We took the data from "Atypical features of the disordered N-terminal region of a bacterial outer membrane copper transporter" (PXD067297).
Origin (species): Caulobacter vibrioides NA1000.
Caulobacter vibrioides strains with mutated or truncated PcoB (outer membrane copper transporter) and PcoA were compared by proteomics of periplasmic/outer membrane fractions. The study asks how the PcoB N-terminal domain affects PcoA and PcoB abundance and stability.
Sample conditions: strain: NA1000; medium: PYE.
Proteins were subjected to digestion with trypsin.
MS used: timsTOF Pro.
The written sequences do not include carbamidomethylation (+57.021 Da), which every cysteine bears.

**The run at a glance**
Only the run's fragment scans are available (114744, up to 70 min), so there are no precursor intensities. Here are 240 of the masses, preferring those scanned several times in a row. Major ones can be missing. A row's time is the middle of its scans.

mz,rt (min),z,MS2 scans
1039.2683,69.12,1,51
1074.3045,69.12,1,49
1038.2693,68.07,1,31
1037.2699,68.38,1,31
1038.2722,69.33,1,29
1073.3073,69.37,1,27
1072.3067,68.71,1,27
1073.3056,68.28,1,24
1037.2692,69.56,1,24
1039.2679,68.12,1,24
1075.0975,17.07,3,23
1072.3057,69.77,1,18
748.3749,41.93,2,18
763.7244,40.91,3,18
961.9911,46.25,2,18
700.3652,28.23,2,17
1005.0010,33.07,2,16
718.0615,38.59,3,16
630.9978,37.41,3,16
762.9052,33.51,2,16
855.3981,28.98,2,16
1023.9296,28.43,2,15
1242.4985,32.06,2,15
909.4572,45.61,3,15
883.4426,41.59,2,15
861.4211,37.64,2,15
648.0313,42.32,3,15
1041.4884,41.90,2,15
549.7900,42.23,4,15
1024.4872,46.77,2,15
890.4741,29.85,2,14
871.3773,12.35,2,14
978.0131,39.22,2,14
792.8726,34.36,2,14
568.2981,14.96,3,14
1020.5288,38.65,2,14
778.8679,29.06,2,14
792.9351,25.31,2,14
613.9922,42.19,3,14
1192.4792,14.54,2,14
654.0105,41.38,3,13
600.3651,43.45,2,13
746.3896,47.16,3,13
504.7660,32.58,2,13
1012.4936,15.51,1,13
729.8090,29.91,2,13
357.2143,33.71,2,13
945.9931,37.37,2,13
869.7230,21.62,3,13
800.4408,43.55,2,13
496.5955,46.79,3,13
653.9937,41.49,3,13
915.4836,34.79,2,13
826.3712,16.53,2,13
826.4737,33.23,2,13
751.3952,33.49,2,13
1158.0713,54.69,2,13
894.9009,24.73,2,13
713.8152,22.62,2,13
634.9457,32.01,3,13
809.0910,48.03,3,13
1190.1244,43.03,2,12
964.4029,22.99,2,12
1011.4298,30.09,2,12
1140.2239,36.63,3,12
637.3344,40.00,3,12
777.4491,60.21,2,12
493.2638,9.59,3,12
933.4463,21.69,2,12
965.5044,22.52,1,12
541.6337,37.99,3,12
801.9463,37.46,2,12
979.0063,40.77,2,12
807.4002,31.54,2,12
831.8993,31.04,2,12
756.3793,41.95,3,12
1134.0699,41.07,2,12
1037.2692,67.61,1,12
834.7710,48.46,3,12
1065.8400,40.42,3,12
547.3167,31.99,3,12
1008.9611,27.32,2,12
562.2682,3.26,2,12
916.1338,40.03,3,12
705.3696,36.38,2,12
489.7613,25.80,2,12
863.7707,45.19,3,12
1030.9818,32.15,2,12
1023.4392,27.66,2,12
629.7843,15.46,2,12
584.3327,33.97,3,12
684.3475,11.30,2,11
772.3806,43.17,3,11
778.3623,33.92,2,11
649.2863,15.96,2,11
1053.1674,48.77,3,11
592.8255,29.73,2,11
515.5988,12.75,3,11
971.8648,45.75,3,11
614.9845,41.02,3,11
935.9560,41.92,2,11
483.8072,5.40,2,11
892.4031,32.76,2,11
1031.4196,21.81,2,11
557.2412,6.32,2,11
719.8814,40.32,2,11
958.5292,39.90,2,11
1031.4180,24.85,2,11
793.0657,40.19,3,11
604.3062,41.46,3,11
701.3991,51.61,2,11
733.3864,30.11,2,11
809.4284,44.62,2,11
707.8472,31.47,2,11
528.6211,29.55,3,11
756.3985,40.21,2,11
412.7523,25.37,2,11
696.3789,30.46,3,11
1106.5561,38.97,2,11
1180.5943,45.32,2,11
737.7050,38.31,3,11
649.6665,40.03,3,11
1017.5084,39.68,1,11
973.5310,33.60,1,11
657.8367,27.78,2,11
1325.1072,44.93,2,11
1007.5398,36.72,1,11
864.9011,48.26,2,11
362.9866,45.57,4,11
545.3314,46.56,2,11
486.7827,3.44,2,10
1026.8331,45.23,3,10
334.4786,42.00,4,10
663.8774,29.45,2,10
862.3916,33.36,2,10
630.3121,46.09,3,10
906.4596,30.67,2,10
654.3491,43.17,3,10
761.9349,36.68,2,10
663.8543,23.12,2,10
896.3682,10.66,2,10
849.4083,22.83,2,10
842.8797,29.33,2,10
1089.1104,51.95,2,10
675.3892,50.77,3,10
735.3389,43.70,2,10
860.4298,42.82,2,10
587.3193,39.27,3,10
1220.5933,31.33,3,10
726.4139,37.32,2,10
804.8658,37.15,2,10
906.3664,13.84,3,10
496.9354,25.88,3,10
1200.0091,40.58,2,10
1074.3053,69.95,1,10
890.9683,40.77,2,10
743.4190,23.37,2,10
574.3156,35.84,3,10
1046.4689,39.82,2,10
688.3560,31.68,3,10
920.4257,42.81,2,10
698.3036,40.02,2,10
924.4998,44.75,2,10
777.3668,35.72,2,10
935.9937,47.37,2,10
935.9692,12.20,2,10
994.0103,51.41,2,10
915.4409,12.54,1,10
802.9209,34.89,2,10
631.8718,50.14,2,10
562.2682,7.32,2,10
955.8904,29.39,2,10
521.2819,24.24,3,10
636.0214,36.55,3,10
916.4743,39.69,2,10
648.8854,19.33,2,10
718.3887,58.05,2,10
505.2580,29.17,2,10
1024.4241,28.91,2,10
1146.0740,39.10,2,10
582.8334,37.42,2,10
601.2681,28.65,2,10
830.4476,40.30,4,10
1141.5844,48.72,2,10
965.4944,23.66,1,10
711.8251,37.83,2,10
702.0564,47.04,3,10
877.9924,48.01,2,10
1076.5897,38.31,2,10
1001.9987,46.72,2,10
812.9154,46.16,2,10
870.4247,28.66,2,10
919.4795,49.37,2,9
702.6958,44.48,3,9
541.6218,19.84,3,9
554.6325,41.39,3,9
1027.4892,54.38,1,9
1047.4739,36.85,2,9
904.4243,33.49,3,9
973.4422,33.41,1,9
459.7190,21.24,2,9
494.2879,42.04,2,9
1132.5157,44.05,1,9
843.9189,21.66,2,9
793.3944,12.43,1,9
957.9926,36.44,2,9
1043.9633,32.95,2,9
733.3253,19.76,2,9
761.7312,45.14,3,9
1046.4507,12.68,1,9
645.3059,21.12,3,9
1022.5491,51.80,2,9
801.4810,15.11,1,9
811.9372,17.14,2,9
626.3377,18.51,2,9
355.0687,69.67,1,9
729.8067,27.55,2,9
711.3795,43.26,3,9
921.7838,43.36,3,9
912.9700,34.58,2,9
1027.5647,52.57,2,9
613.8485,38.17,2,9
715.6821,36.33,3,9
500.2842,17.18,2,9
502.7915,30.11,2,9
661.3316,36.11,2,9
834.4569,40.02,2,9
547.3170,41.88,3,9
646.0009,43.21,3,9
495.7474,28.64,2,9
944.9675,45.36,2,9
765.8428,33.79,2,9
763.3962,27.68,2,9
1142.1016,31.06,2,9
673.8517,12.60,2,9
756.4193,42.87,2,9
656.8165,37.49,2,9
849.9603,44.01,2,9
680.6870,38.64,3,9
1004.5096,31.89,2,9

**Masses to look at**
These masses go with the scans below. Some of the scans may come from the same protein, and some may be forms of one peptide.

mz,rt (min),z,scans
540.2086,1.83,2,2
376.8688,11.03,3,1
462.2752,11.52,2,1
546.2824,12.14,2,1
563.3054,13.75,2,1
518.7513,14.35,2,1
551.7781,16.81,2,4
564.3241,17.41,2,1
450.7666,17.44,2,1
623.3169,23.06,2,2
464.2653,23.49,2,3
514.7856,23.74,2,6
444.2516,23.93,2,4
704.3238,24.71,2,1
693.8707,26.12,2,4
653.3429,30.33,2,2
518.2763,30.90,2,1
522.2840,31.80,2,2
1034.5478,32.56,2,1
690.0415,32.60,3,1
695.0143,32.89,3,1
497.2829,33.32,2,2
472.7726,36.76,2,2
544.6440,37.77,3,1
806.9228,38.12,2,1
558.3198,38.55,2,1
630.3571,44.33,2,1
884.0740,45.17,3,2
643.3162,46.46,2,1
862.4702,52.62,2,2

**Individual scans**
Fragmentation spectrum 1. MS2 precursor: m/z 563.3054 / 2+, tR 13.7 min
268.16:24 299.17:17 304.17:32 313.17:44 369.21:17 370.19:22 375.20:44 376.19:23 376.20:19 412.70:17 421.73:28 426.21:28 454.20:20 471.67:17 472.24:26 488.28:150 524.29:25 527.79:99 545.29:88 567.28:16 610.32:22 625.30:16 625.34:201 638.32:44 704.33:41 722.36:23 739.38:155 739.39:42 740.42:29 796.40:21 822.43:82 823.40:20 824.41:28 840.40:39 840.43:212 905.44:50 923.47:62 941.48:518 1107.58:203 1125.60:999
Matched peaks:
304.17 → y2
375.20 → y3
488.28 → y4
625.34 → y5
313.17 → y5^2
739.39 → y6
370.19 → y6^2
840.43 → y7
941.48 → y8
527.79 → y9^2
638.32 → b6
376.20 → b7^2
722.36 → y6-NH3
822.43 → y7-H2O
823.40 → y7-NH3
923.47 → y8-H2O
268.16 → b3-H2O
369.21 → b4-H2O
1125.60 → precursor
454.20 → TTNH internal
ID: ALTTNHIAER (high)
Source protein: TetR-family transcriptional regulator (CCNA_00959, A0A0H3C519)

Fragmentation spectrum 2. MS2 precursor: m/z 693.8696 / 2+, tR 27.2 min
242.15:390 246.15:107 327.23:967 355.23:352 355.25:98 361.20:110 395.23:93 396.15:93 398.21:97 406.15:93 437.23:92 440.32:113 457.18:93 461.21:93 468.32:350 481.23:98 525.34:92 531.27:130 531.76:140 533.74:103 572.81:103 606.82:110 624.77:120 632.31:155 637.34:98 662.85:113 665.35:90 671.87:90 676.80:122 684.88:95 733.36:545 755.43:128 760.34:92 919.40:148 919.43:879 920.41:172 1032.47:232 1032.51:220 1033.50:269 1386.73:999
Matched peaks:
531.27 → y5
632.31 → y6
733.36 → y7
919.43 → y9
1032.51 → y10
637.34 → y13^2
242.15 → b3
355.23 → b4
468.32 → b5
525.34 → b6
755.43 → b8
1386.73 → precursor
ID: LGALIGETTGGNQR (high)
Source protein: Peptidase family S41 protein (CCNA_00686, A0A0H3C4D5)

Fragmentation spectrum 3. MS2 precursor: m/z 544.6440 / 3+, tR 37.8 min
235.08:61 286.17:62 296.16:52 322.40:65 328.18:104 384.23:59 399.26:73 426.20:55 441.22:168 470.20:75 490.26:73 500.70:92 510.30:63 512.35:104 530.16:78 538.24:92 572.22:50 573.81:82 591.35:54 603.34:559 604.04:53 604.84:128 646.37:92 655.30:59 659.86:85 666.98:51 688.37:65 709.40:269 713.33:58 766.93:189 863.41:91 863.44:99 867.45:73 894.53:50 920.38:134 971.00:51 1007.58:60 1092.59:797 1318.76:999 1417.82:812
Matched peaks:
441.22 → y3
490.26 → y8^2
1092.59 → y9
603.34 → y10^2
1318.76 → y11
1417.82 → y12
766.93 → y13^2
538.24 → y4-H2O
863.41 → y7-NH3
296.16 → b3-H2O
286.17 → a3
ID: VDVLLLVPARDEHR (high)
Source protein: ATP-grasp domain protein (CCNA_03848, A0A0H3CDC5)

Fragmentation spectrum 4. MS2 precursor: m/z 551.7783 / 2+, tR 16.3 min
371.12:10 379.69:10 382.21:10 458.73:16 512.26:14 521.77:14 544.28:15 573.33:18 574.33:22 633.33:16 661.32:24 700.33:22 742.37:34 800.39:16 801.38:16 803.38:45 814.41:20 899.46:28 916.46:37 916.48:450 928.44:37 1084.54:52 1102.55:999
Matched peaks:
661.32 → y5
916.48 → y7
700.33 → b6
928.44 → b8
800.39 → y6-NH3
899.46 → y7-NH3
1102.55 → precursor
ID: ADVREELDR (high)
Source protein: YicC-family protein (CCNA_01752, A0A0H3C858)

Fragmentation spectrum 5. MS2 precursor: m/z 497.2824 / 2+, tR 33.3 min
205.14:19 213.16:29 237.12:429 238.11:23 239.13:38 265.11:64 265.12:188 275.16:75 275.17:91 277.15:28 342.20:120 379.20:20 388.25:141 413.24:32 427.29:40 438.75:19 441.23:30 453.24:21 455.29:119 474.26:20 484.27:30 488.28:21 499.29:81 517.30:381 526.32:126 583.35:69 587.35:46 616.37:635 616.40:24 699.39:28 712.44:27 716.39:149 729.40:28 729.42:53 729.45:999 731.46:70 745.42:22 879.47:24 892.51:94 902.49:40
Matched peaks:
275.17 → y3
388.25 → y4
517.30 → y5
616.37 → y6
729.45 → y7
892.51 → y8
265.12 → b2
499.29 → y5-H2O
237.12 → a2
488.28 → precursor-H2O^2
213.16 → LV internal
342.20 → LVE internal
413.24 → VELA internal
455.29 → LVEL internal
ID: TYLVELAGK (high)
Source protein: ATP-grasp domain protein (CCNA_03848, A0A0H3CDC5)

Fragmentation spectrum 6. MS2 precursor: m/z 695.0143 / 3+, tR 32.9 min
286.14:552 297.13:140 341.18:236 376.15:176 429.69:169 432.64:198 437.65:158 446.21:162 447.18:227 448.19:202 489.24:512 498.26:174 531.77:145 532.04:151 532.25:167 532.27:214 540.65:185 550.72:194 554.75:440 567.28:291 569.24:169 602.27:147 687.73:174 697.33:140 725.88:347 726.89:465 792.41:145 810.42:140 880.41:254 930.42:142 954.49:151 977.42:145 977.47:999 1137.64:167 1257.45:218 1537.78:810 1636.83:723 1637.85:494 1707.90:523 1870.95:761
Matched peaks: no ion series assigned
ID: none found

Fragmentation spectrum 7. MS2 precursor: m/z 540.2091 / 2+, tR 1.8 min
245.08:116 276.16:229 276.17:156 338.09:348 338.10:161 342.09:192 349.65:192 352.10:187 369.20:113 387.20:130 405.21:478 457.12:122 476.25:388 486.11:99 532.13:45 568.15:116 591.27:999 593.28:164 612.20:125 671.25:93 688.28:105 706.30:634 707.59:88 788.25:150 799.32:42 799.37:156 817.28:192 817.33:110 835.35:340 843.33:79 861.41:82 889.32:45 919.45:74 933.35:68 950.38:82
Matched peaks:
276.17 → y2
405.21 → y3
476.25 → y4
591.27 → y5
706.30 → y6
835.35 → y7
950.38 → y8
245.08 → b2
387.20 → y3-H2O
688.28 → y6-H2O
817.33 → y7-H2O
933.35 → y8-NH3
ID: EDEDDAETR (high)
Source protein: YicC-family protein (CCNA_01752, A0A0H3C858)

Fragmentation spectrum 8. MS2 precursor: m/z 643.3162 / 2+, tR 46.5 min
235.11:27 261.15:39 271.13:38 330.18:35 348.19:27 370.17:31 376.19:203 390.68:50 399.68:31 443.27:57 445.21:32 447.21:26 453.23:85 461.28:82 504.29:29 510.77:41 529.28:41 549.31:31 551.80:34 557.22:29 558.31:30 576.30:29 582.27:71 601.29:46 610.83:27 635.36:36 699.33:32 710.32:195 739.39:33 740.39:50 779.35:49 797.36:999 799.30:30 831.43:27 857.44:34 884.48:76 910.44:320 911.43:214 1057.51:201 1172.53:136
Matched peaks:
453.23 → y3
582.27 → y4
710.32 → y5
797.36 → y6
910.44 → y7
1057.51 → y8
1172.53 → y9
376.19 → b3
576.30 → b5
779.35 → y6-H2O
390.68 → y6-NH3^2
447.21 → y7-NH3^2
348.19 → a3
ID: LDFLSQEFMR (high)
Source protein: YicC-family protein (CCNA_01752, A0A0H3C858)

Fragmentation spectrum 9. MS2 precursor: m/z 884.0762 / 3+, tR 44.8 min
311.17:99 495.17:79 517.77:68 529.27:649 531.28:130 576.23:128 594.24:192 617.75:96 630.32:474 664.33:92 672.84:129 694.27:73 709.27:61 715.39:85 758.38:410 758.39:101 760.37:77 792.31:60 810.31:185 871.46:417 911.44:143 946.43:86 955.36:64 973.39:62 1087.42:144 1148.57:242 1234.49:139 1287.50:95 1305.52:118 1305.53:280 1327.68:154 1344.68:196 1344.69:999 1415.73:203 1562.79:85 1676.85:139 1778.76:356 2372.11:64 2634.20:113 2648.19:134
Matched peaks: no ion series assigned
ID: not identified
Several fragments fit a peptide of similar m/z: YDDTVDTYNFAPVNYIQTPQER/3 at m/z 883.74, with b4 495.17, y4 529.27, b5 594.24, y5 630.32, y6 758.38, b7 810.31, y7 871.46, b9 1087.42, y9 1148.57, b10 1234.49, b11 1305.53, y11 1344.69, y12 1415.73, y13 1562.79, y14 1676.85, b15 1778.76

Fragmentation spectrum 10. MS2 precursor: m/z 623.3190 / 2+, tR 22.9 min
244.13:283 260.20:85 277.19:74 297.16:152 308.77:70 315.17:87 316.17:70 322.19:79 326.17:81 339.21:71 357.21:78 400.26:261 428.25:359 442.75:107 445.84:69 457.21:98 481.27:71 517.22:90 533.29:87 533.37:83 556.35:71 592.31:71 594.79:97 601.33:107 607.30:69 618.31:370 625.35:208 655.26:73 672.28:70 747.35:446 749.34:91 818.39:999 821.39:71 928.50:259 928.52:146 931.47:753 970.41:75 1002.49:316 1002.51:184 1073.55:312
Matched peaks:
747.35 → y8
818.39 → y9
931.47 → y10
1002.51 → y11
244.13 → b2
315.17 → b3
428.25 → b4
297.16 → b3-H2O
400.26 → a4
357.21 → ALAT internal
ID: DKALATTSSPSPA (fairly high)
Source protein: Sterol desaturase family protein (CA606_04610, A0A290MI50)

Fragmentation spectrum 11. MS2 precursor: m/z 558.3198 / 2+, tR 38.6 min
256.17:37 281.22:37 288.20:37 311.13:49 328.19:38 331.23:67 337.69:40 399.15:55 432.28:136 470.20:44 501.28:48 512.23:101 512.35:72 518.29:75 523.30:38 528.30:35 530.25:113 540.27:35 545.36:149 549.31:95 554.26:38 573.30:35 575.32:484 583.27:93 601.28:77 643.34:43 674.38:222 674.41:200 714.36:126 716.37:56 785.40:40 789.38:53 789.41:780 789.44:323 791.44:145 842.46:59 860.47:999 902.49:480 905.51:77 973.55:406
Matched peaks:
331.23 → y3
432.28 → y4
674.41 → y6
789.44 → y7
860.47 → y8
973.55 → y9
256.17 → b3
785.40 → b8
842.46 → y8-H2O
549.31 → precursor-H2O^2
ID: AALADELTALK (high)
Source protein: DNA replication and repair protein RecF (recF, B8GXP9)
Likely co-fragmented peptide: LVLDVGITER/2 at m/z 557.82, with y4 518.29, y5 575.32, y6 674.38, y7 789.41, y8 902.49

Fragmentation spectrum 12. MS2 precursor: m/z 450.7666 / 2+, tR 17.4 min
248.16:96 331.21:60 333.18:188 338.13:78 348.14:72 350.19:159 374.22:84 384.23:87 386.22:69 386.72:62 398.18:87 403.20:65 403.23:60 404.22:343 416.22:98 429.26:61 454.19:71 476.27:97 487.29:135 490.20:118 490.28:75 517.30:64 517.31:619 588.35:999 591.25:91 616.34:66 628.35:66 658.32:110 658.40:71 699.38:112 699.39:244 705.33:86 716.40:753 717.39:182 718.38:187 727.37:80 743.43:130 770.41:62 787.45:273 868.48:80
Matched peaks:
333.18 → y3
404.22 → y4
517.31 → y5
588.35 → y6
716.40 → y7
787.45 → y8
384.23 → b4
699.38 → y7-NH3
350.19 → y7-NH3^2
770.41 → y8-NH3
ID: LAQALASAR (high)
Source protein: DNA replication and repair protein RecF (recF, B8GXP9)

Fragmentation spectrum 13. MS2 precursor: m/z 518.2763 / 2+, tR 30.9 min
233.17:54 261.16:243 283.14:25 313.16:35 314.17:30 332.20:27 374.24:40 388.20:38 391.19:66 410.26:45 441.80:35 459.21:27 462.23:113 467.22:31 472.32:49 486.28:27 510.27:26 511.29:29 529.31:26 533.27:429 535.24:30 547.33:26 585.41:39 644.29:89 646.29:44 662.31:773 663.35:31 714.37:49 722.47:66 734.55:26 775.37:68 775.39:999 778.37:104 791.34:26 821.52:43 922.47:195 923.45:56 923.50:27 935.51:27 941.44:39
Matched peaks:
391.19 → y3
462.23 → y4
533.27 → y5
662.31 → y6
775.39 → y7
388.20 → y7^2
922.47 → y8
261.16 → b2
374.24 → b3
644.29 → y6-H2O
233.17 → a2
314.17 → LEA internal
ID: LFLEAASER (high)
Source protein: DNA replication and repair protein RecF (recF, B8GXP9)

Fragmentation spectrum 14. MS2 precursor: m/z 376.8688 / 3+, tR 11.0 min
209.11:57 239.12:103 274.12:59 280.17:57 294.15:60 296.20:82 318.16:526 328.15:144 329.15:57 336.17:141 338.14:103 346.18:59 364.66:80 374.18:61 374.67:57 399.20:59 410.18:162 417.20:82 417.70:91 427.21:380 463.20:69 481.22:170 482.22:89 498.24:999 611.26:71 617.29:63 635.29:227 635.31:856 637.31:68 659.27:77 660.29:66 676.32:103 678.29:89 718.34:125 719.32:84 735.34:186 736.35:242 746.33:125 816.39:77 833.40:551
Matched peaks:
427.21 → y3
498.24 → y4
635.31 → y5
318.16 → y5^2
736.35 → y6
833.40 → y7
417.20 → y7^2
296.20 → b3
410.18 → y3-NH3
481.22 → y4-NH3
617.29 → y5-H2O
718.34 → y6-H2O
719.32 → y6-NH3
816.39 → y7-NH3
209.11 → HA internal
239.12 → TH internal
336.17 → PTH internal
ID: PVVPTHAHDR (high)
Source protein: ATP-grasp domain protein (CCNA_03848, A0A0H3CDC5)

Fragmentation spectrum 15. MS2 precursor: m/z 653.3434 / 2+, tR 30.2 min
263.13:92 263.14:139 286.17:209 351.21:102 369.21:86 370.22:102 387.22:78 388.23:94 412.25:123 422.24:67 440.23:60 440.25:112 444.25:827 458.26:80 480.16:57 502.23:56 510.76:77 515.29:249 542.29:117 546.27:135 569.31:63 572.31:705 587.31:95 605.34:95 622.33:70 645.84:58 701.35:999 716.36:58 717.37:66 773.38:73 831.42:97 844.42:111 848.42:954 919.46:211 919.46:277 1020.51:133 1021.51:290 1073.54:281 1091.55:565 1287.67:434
Matched peaks:
444.25 → y4
515.29 → y5
572.31 → y6
701.35 → y7
848.42 → y8
919.46 → y9
1020.51 → y10
510.76 → y10^2
1091.55 → y11
546.27 → y11^2
286.17 → b3
387.22 → b4
458.26 → b5
1073.54 → y11-H2O
369.21 → b4-H2O
440.25 → b5-H2O
587.31 → b6-H2O
716.36 → b7-H2O
773.38 → b8-H2O
844.42 → b9-H2O
ID: TLATAFEGAPATR (high)
Source protein: TetR-family transcriptional regulator (CCNA_00959, A0A0H3C519)

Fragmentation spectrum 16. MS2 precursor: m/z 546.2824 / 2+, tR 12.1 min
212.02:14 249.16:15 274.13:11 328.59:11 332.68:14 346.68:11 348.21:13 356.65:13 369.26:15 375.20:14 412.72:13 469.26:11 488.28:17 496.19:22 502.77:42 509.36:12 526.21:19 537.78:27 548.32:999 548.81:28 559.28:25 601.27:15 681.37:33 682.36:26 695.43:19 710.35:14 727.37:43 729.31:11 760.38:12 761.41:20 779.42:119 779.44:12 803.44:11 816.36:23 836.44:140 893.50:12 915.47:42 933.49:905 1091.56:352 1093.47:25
Matched peaks:
375.20 → y3
488.28 → y4
682.36 → y6
779.42 → y7
836.44 → y8
933.49 → y9
502.77 → y10^2
274.13 → b6^2
332.68 → y6-H2O^2
761.41 → y7-H2O
915.47 → y9-H2O
537.78 → precursor-NH3^2
1091.56 → precursor
ID: SAPGPHGIAER (high)
Source protein: TetR-family transcriptional regulator (CCNA_00959, A0A0H3C519)

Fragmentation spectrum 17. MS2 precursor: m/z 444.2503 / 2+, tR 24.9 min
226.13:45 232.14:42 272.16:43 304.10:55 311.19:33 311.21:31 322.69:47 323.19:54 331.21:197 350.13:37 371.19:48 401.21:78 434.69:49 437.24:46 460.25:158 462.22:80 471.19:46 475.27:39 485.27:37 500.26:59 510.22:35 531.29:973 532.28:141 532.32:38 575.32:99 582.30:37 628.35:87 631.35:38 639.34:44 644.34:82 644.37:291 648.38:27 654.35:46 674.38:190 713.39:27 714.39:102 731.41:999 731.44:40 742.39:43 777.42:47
Matched peaks:
232.14 → y2
331.21 → y3
460.25 → y4
531.29 → y5
644.37 → y6
322.69 → y6^2
731.41 → y7
713.39 → b8
714.39 → y7-NH3
272.16 → SLA internal
ID: GVSLAEVGR (high)
Source protein: DNA replication and repair protein RecF (recF, B8GXP9)

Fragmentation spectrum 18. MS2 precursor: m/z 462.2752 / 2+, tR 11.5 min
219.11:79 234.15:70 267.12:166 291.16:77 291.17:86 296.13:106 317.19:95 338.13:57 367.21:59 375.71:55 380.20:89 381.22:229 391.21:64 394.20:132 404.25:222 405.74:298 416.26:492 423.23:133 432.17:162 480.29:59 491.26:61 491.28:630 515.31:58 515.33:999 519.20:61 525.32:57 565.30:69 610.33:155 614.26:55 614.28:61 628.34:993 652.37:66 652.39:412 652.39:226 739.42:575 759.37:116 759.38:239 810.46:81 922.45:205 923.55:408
Matched peaks:
317.19 → y3
416.26 → y4
515.33 → y5
652.39 → y6
739.42 → y7
810.46 → y8
405.74 → y8^2
923.55 → precursor
ID: LASHVVAAR (high)
Source protein: YicC-family protein (CCNA_01752, A0A0H3C858)

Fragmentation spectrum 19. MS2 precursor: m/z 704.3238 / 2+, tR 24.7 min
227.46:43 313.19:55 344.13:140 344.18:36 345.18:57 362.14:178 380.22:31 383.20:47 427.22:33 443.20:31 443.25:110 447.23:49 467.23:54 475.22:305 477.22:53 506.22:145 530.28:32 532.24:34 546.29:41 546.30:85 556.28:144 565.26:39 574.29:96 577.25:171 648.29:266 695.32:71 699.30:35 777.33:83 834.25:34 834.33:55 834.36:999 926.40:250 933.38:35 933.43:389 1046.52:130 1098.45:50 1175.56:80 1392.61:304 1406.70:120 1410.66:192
Matched peaks:
506.22 → y4
577.25 → y5
648.29 → y6
777.33 → y7
834.36 → y8
933.43 → y9
1046.52 → y10
1175.56 → y11
362.14 → b3
475.22 → b4
574.29 → b5
344.13 → b3-H2O
556.28 → b5-H2O
447.23 → a4
546.30 → a5
695.32 → precursor-H2O^2
344.18 → TEL internal
443.25 → TELV internal
ID: MTELVGEAASEDR (high)
Source protein: YicC-family protein (CCNA_01752, A0A0H3C858)

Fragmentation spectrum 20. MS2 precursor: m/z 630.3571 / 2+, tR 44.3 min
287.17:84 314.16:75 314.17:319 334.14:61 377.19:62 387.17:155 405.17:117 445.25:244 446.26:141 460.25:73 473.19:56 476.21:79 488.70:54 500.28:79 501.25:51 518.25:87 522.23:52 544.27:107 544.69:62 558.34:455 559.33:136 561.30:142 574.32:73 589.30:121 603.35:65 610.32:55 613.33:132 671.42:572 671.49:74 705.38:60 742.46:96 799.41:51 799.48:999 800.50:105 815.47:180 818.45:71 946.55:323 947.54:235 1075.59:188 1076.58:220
Matched peaks:
445.25 → y4
558.34 → y5
671.42 → y6
742.46 → y7
799.48 → y8
946.55 → y9
1075.59 → y10
314.17 → b3
518.25 → b5
589.30 → b6
815.47 → b8
561.30 → a6
1076.58 → y10 iso1
ID: LAEFGALLAQAR (high)
Source protein: DNA replication and repair protein RecF (recF, B8GXP9)

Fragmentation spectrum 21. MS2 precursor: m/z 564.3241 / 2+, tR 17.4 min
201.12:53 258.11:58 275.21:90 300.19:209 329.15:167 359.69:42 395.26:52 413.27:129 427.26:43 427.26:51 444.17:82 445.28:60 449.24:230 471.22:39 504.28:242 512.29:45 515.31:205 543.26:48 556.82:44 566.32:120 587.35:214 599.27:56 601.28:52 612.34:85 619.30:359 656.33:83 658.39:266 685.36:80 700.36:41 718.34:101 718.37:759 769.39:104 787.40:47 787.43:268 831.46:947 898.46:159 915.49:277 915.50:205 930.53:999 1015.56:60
Matched peaks:
445.28 → y4
587.35 → y6
658.39 → y7
787.43 → y8
915.49 → y9
612.34 → b6
300.19 → y3-NH3
427.26 → y4-H2O
898.46 → y9-NH3
449.24 → y9-H2O^2
329.15 → QEA internal
ID: IVQEAAAQAVK (high)
Source protein: YicC-family protein (CCNA_01752, A0A0H3C858)

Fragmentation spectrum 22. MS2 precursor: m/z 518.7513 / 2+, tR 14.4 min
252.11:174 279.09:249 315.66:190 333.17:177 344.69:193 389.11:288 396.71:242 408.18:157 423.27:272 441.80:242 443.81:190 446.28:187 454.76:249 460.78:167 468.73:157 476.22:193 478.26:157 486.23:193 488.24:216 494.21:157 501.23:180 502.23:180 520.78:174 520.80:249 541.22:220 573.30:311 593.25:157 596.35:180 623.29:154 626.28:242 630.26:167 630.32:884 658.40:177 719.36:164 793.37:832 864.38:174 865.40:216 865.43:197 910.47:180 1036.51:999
Matched peaks: no ion series assigned
ID: none found

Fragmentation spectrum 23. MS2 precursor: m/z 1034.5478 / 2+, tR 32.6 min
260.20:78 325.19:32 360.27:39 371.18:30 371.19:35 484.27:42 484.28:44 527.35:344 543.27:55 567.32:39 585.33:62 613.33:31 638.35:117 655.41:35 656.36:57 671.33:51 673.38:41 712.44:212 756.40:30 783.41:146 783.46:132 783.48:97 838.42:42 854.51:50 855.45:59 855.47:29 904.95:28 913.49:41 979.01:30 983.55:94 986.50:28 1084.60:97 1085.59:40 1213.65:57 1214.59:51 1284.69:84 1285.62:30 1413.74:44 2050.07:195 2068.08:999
Matched peaks:
260.20 → y2
527.35 → y5
655.41 → y6
712.44 → y7
783.48 → y8
854.51 → y9
983.55 → y10
1084.60 → y11
1213.65 → y12
1284.69 → y13
913.49 → y18^2
371.19 → b3
484.28 → b4
585.33 → b5
656.36 → b6
855.45 → b8
1214.59 → b11
1285.62 → b12
567.32 → b5-H2O
638.35 → b6-H2O
838.42 → b8-NH3
2068.08 → precursor
ID: IEQLTAQAETEAAGQPAVIK (high)
Source protein: YicC-family protein (CCNA_01752, A0A0H3C858)

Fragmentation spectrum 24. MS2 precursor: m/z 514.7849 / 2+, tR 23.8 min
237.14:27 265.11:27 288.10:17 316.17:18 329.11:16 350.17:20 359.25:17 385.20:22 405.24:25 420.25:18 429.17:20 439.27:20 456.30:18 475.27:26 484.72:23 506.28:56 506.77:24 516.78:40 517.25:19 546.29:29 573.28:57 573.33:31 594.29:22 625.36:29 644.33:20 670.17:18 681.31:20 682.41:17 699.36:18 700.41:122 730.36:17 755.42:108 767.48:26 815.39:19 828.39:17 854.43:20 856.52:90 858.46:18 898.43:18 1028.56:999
Matched peaks:
359.25 → y3
456.30 → y4
700.41 → y6
856.52 → y7
573.28 → b5
439.27 → y4-NH3
420.25 → y7-NH3^2
506.28 → precursor-NH3^2
1028.56 → precursor
ID: GDRPFPLAR (high)
Source protein: DNA replication and repair protein RecF (recF, B8GXP9)

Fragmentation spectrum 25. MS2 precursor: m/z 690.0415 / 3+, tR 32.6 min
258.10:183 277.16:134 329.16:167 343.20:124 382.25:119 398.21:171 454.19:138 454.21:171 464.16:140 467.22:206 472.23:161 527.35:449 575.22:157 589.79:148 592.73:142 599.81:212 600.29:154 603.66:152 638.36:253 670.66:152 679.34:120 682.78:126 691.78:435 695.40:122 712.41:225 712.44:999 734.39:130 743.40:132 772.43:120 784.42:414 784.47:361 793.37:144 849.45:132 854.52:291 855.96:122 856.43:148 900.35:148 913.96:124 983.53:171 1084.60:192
The same neutral mass as scan 23, in a different charge state and at about the same time. Shared peaks include that scan's y5, y7, y9, y10 and y11.
Matched peaks:
527.35 → y5
712.44 → y7
854.52 → y9
983.53 → y10
1084.60 → y11
849.45 → y17^2
784.42 → b7
695.40 → y7-NH3
638.36 → b6-H2O
343.20 → a3
472.23 → EQLT internal
ID: IEQLTAQAETEAAGQPAVIK (fairly high)
Source protein: YicC-family protein (CCNA_01752, A0A0H3C858)

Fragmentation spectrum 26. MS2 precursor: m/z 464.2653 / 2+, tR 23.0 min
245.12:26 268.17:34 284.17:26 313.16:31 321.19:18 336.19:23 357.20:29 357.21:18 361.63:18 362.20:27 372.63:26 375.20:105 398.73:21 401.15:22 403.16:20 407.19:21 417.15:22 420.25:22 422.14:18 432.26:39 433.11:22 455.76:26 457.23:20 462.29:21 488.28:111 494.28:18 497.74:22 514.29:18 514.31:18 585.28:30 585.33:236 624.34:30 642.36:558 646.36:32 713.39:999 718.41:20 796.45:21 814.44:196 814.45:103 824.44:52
Matched peaks:
375.20 → y3
488.28 → y4
585.33 → y5
642.36 → y6
713.39 → y7
357.20 → y7^2
814.45 → y8
284.17 → y5-H2O^2
624.34 → y6-H2O
398.73 → y8-H2O^2
268.17 → b3-H2O
455.76 → precursor-NH3^2
ID: LTAGPLAER (high)
Source protein: Dihydrofolate synthase/folylpolyglutamate synthase (CCNA_03655, A0A0H3CDY1)

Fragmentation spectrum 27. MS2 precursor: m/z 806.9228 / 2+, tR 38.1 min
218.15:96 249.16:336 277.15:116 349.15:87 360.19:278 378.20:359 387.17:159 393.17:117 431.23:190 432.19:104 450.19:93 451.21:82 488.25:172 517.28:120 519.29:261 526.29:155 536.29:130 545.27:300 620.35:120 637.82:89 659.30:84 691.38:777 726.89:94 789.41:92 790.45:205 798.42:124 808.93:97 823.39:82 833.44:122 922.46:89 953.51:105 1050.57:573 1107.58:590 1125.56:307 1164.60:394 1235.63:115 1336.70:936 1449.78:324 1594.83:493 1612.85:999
Matched peaks:
218.15 → y2
519.29 → y5
620.35 → y6
691.38 → y7
790.45 → y8
953.51 → y9
1050.57 → y10
1107.58 → y11
1164.60 → y12
1235.63 → y13
1336.70 → y14
1449.78 → y15
277.15 → b2
378.20 → b3
823.39 → b8
922.46 → b9
517.28 → y10-NH3^2
360.19 → b3-H2O
431.23 → b4-H2O
488.25 → b5-H2O
545.27 → b6-H2O
249.16 → a2
798.42 → precursor-NH3^2
1612.85 → precursor
ID: YLTAGGPYVATGMIAK (high)
Source protein: YicC-family protein (CCNA_01752, A0A0H3C858)

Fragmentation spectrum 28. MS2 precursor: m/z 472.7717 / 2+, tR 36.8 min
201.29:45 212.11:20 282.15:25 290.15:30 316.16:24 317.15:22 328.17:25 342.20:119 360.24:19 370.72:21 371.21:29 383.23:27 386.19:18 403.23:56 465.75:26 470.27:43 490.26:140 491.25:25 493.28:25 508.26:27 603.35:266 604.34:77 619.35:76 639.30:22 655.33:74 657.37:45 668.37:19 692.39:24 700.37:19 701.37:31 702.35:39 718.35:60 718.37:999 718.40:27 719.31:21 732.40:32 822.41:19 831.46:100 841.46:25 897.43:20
Matched peaks:
403.23 → y3
490.26 → y4
603.35 → y5
718.37 → y6
831.46 → y7
342.20 → b3
700.37 → y6-H2O
ID: LIDLSLDR (high)
Source protein: Dihydrofolate synthase/folylpolyglutamate synthase (CCNA_03655, A0A0H3CDY1)

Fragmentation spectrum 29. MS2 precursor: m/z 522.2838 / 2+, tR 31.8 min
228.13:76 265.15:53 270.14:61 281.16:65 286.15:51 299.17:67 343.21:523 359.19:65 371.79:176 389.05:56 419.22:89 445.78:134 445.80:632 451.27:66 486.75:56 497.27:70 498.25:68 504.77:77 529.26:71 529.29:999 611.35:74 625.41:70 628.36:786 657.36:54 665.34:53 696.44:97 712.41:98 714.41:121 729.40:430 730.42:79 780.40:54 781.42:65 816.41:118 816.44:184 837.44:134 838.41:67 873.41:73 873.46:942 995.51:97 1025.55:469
Matched peaks:
343.21 → y3
529.29 → y4
628.36 → y5
729.40 → y6
816.44 → y7
873.46 → y8
228.13 → b3
497.27 → b6-H2O
780.40 → b8-H2O
286.15 → VW internal
ID: GLGSTVWPAR (high)
Source protein: Dihydrofolate synthase/folylpolyglutamate synthase (CCNA_03655, A0A0H3CDY1)

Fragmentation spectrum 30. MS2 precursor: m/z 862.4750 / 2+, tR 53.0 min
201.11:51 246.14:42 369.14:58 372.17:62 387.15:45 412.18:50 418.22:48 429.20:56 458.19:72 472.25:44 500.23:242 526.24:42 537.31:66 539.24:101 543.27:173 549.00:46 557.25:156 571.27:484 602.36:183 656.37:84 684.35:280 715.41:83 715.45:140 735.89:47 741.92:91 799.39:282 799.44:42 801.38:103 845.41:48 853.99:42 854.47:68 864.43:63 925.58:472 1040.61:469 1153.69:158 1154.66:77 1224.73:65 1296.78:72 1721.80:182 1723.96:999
Matched peaks:
602.36 → y6
715.45 → y7
925.58 → y9
1040.61 → y10
1153.69 → y11
1224.73 → y12
372.17 → b3
429.20 → b4
500.23 → b5
571.27 → b6
684.35 → b7
799.39 → b8
543.27 → a6
656.37 → a7
1723.96 → precursor
387.15 → EEGA internal
ID: LEEGAALDPILSGLVAR (fairly high)
Source protein: YicC-family protein (CCNA_01752, A0A0H3C858)

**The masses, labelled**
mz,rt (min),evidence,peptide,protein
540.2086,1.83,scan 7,EDEDDAETR,YicC-family protein (A0A0H3C858)
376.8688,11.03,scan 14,PVVPTHAHDR,ATP-grasp domain protein (A0A0H3CDC5)
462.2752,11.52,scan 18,LASHVVAAR,YicC-family protein (A0A0H3C858)
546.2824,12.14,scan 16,SAPGPHGIAER,TetR-family transcriptional regulator (A0A0H3C519)
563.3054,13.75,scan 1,ALTTNHIAER,TetR-family transcriptional regulator (A0A0H3C519)
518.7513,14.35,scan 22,no label,-
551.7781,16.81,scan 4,ADVREELDR,YicC-family protein (A0A0H3C858)
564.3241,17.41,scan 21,IVQEAAAQAVK,YicC-family protein (A0A0H3C858)
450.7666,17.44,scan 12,LAQALASAR,recF
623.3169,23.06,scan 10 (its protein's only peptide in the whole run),DKALATTSSPSPA,Sterol desaturase family protein (A0A290MI50) (rests on one peptide)
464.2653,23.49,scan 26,LTAGPLAER,Dihydrofolate synthase/folylpolyglutamate synthase (A0A0H3CDY1)
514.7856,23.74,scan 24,GDRPFPLAR,recF
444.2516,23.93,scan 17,GVSLAEVGR,recF
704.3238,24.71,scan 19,MTELVGEAASEDR,YicC-family protein (A0A0H3C858)
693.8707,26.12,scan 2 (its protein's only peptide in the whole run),LGALIGETTGGNQR,Peptidase family S41 protein (A0A0H3C4D5) (rests on one peptide)
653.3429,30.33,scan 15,TLATAFEGAPATR,TetR-family transcriptional regulator (A0A0H3C519)
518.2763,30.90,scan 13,LFLEAASER,recF
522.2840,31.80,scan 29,GLGSTVWPAR,Dihydrofolate synthase/folylpolyglutamate synthase (A0A0H3CDY1)
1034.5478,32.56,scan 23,IEQLTAQAETEAAGQPAVIK,YicC-family protein (A0A0H3C858)
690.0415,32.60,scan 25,IEQLTAQAETEAAGQPAVIK,YicC-family protein (A0A0H3C858)
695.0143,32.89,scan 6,no label,-
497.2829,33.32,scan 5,TYLVELAGK,ATP-grasp domain protein (A0A0H3CDC5)
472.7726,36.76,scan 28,LIDLSLDR,Dihydrofolate synthase/folylpolyglutamate synthase (A0A0H3CDY1)
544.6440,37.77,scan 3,VDVLLLVPARDEHR,ATP-grasp domain protein (A0A0H3CDC5)
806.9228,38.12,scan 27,YLTAGGPYVATGMIAK,YicC-family protein (A0A0H3C858)
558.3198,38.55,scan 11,AALADELTALK,recF
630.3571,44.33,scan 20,LAEFGALLAQAR,recF
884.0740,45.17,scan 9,no label,-
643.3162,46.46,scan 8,LDFLSQEFMR,YicC-family protein (A0A0H3C858)
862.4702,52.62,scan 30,LEEGAALDPILSGLVAR,YicC-family protein (A0A0H3C858)

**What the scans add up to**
- Scans 1, 15 and 16: 3 peptides of TetR-family transcriptional regulator (CCNA_00959, A0A0H3C519). These scans cover residues 36-45, 98-110 and 199-209 of its 212 residues.
- Scans 3, 5 and 14: 3 peptides of ATP-grasp domain protein (CCNA_03848, A0A0H3CDC5). These scans cover residues 2-15, 98-106 and 109-118 of its 285 residues.
- Scans 4, 7, 8, 18, 19, 21, 23, 25, 27 and 30: 9 peptides of YicC-family protein (CCNA_01752, A0A0H3C858). These scans cover residues 88-103, 120-128, 151-187, 194-235 and 248-257 of its 293 residues.
- Scans 11, 12, 13, 17, 20 and 24: 6 peptides of DNA replication and repair protein RecF (recF, B8GXP9). These scans cover residues 57-65, 134-142, 197-208, 223-231, 255-263 and 341-351 of its 387 residues.
- Scans 26, 28 and 29: 3 peptides of Dihydrofolate synthase/folylpolyglutamate synthase (CCNA_03655, A0A0H3CDY1). These scans cover residues 22-29, 282-291 and 295-303 of its 437 residues.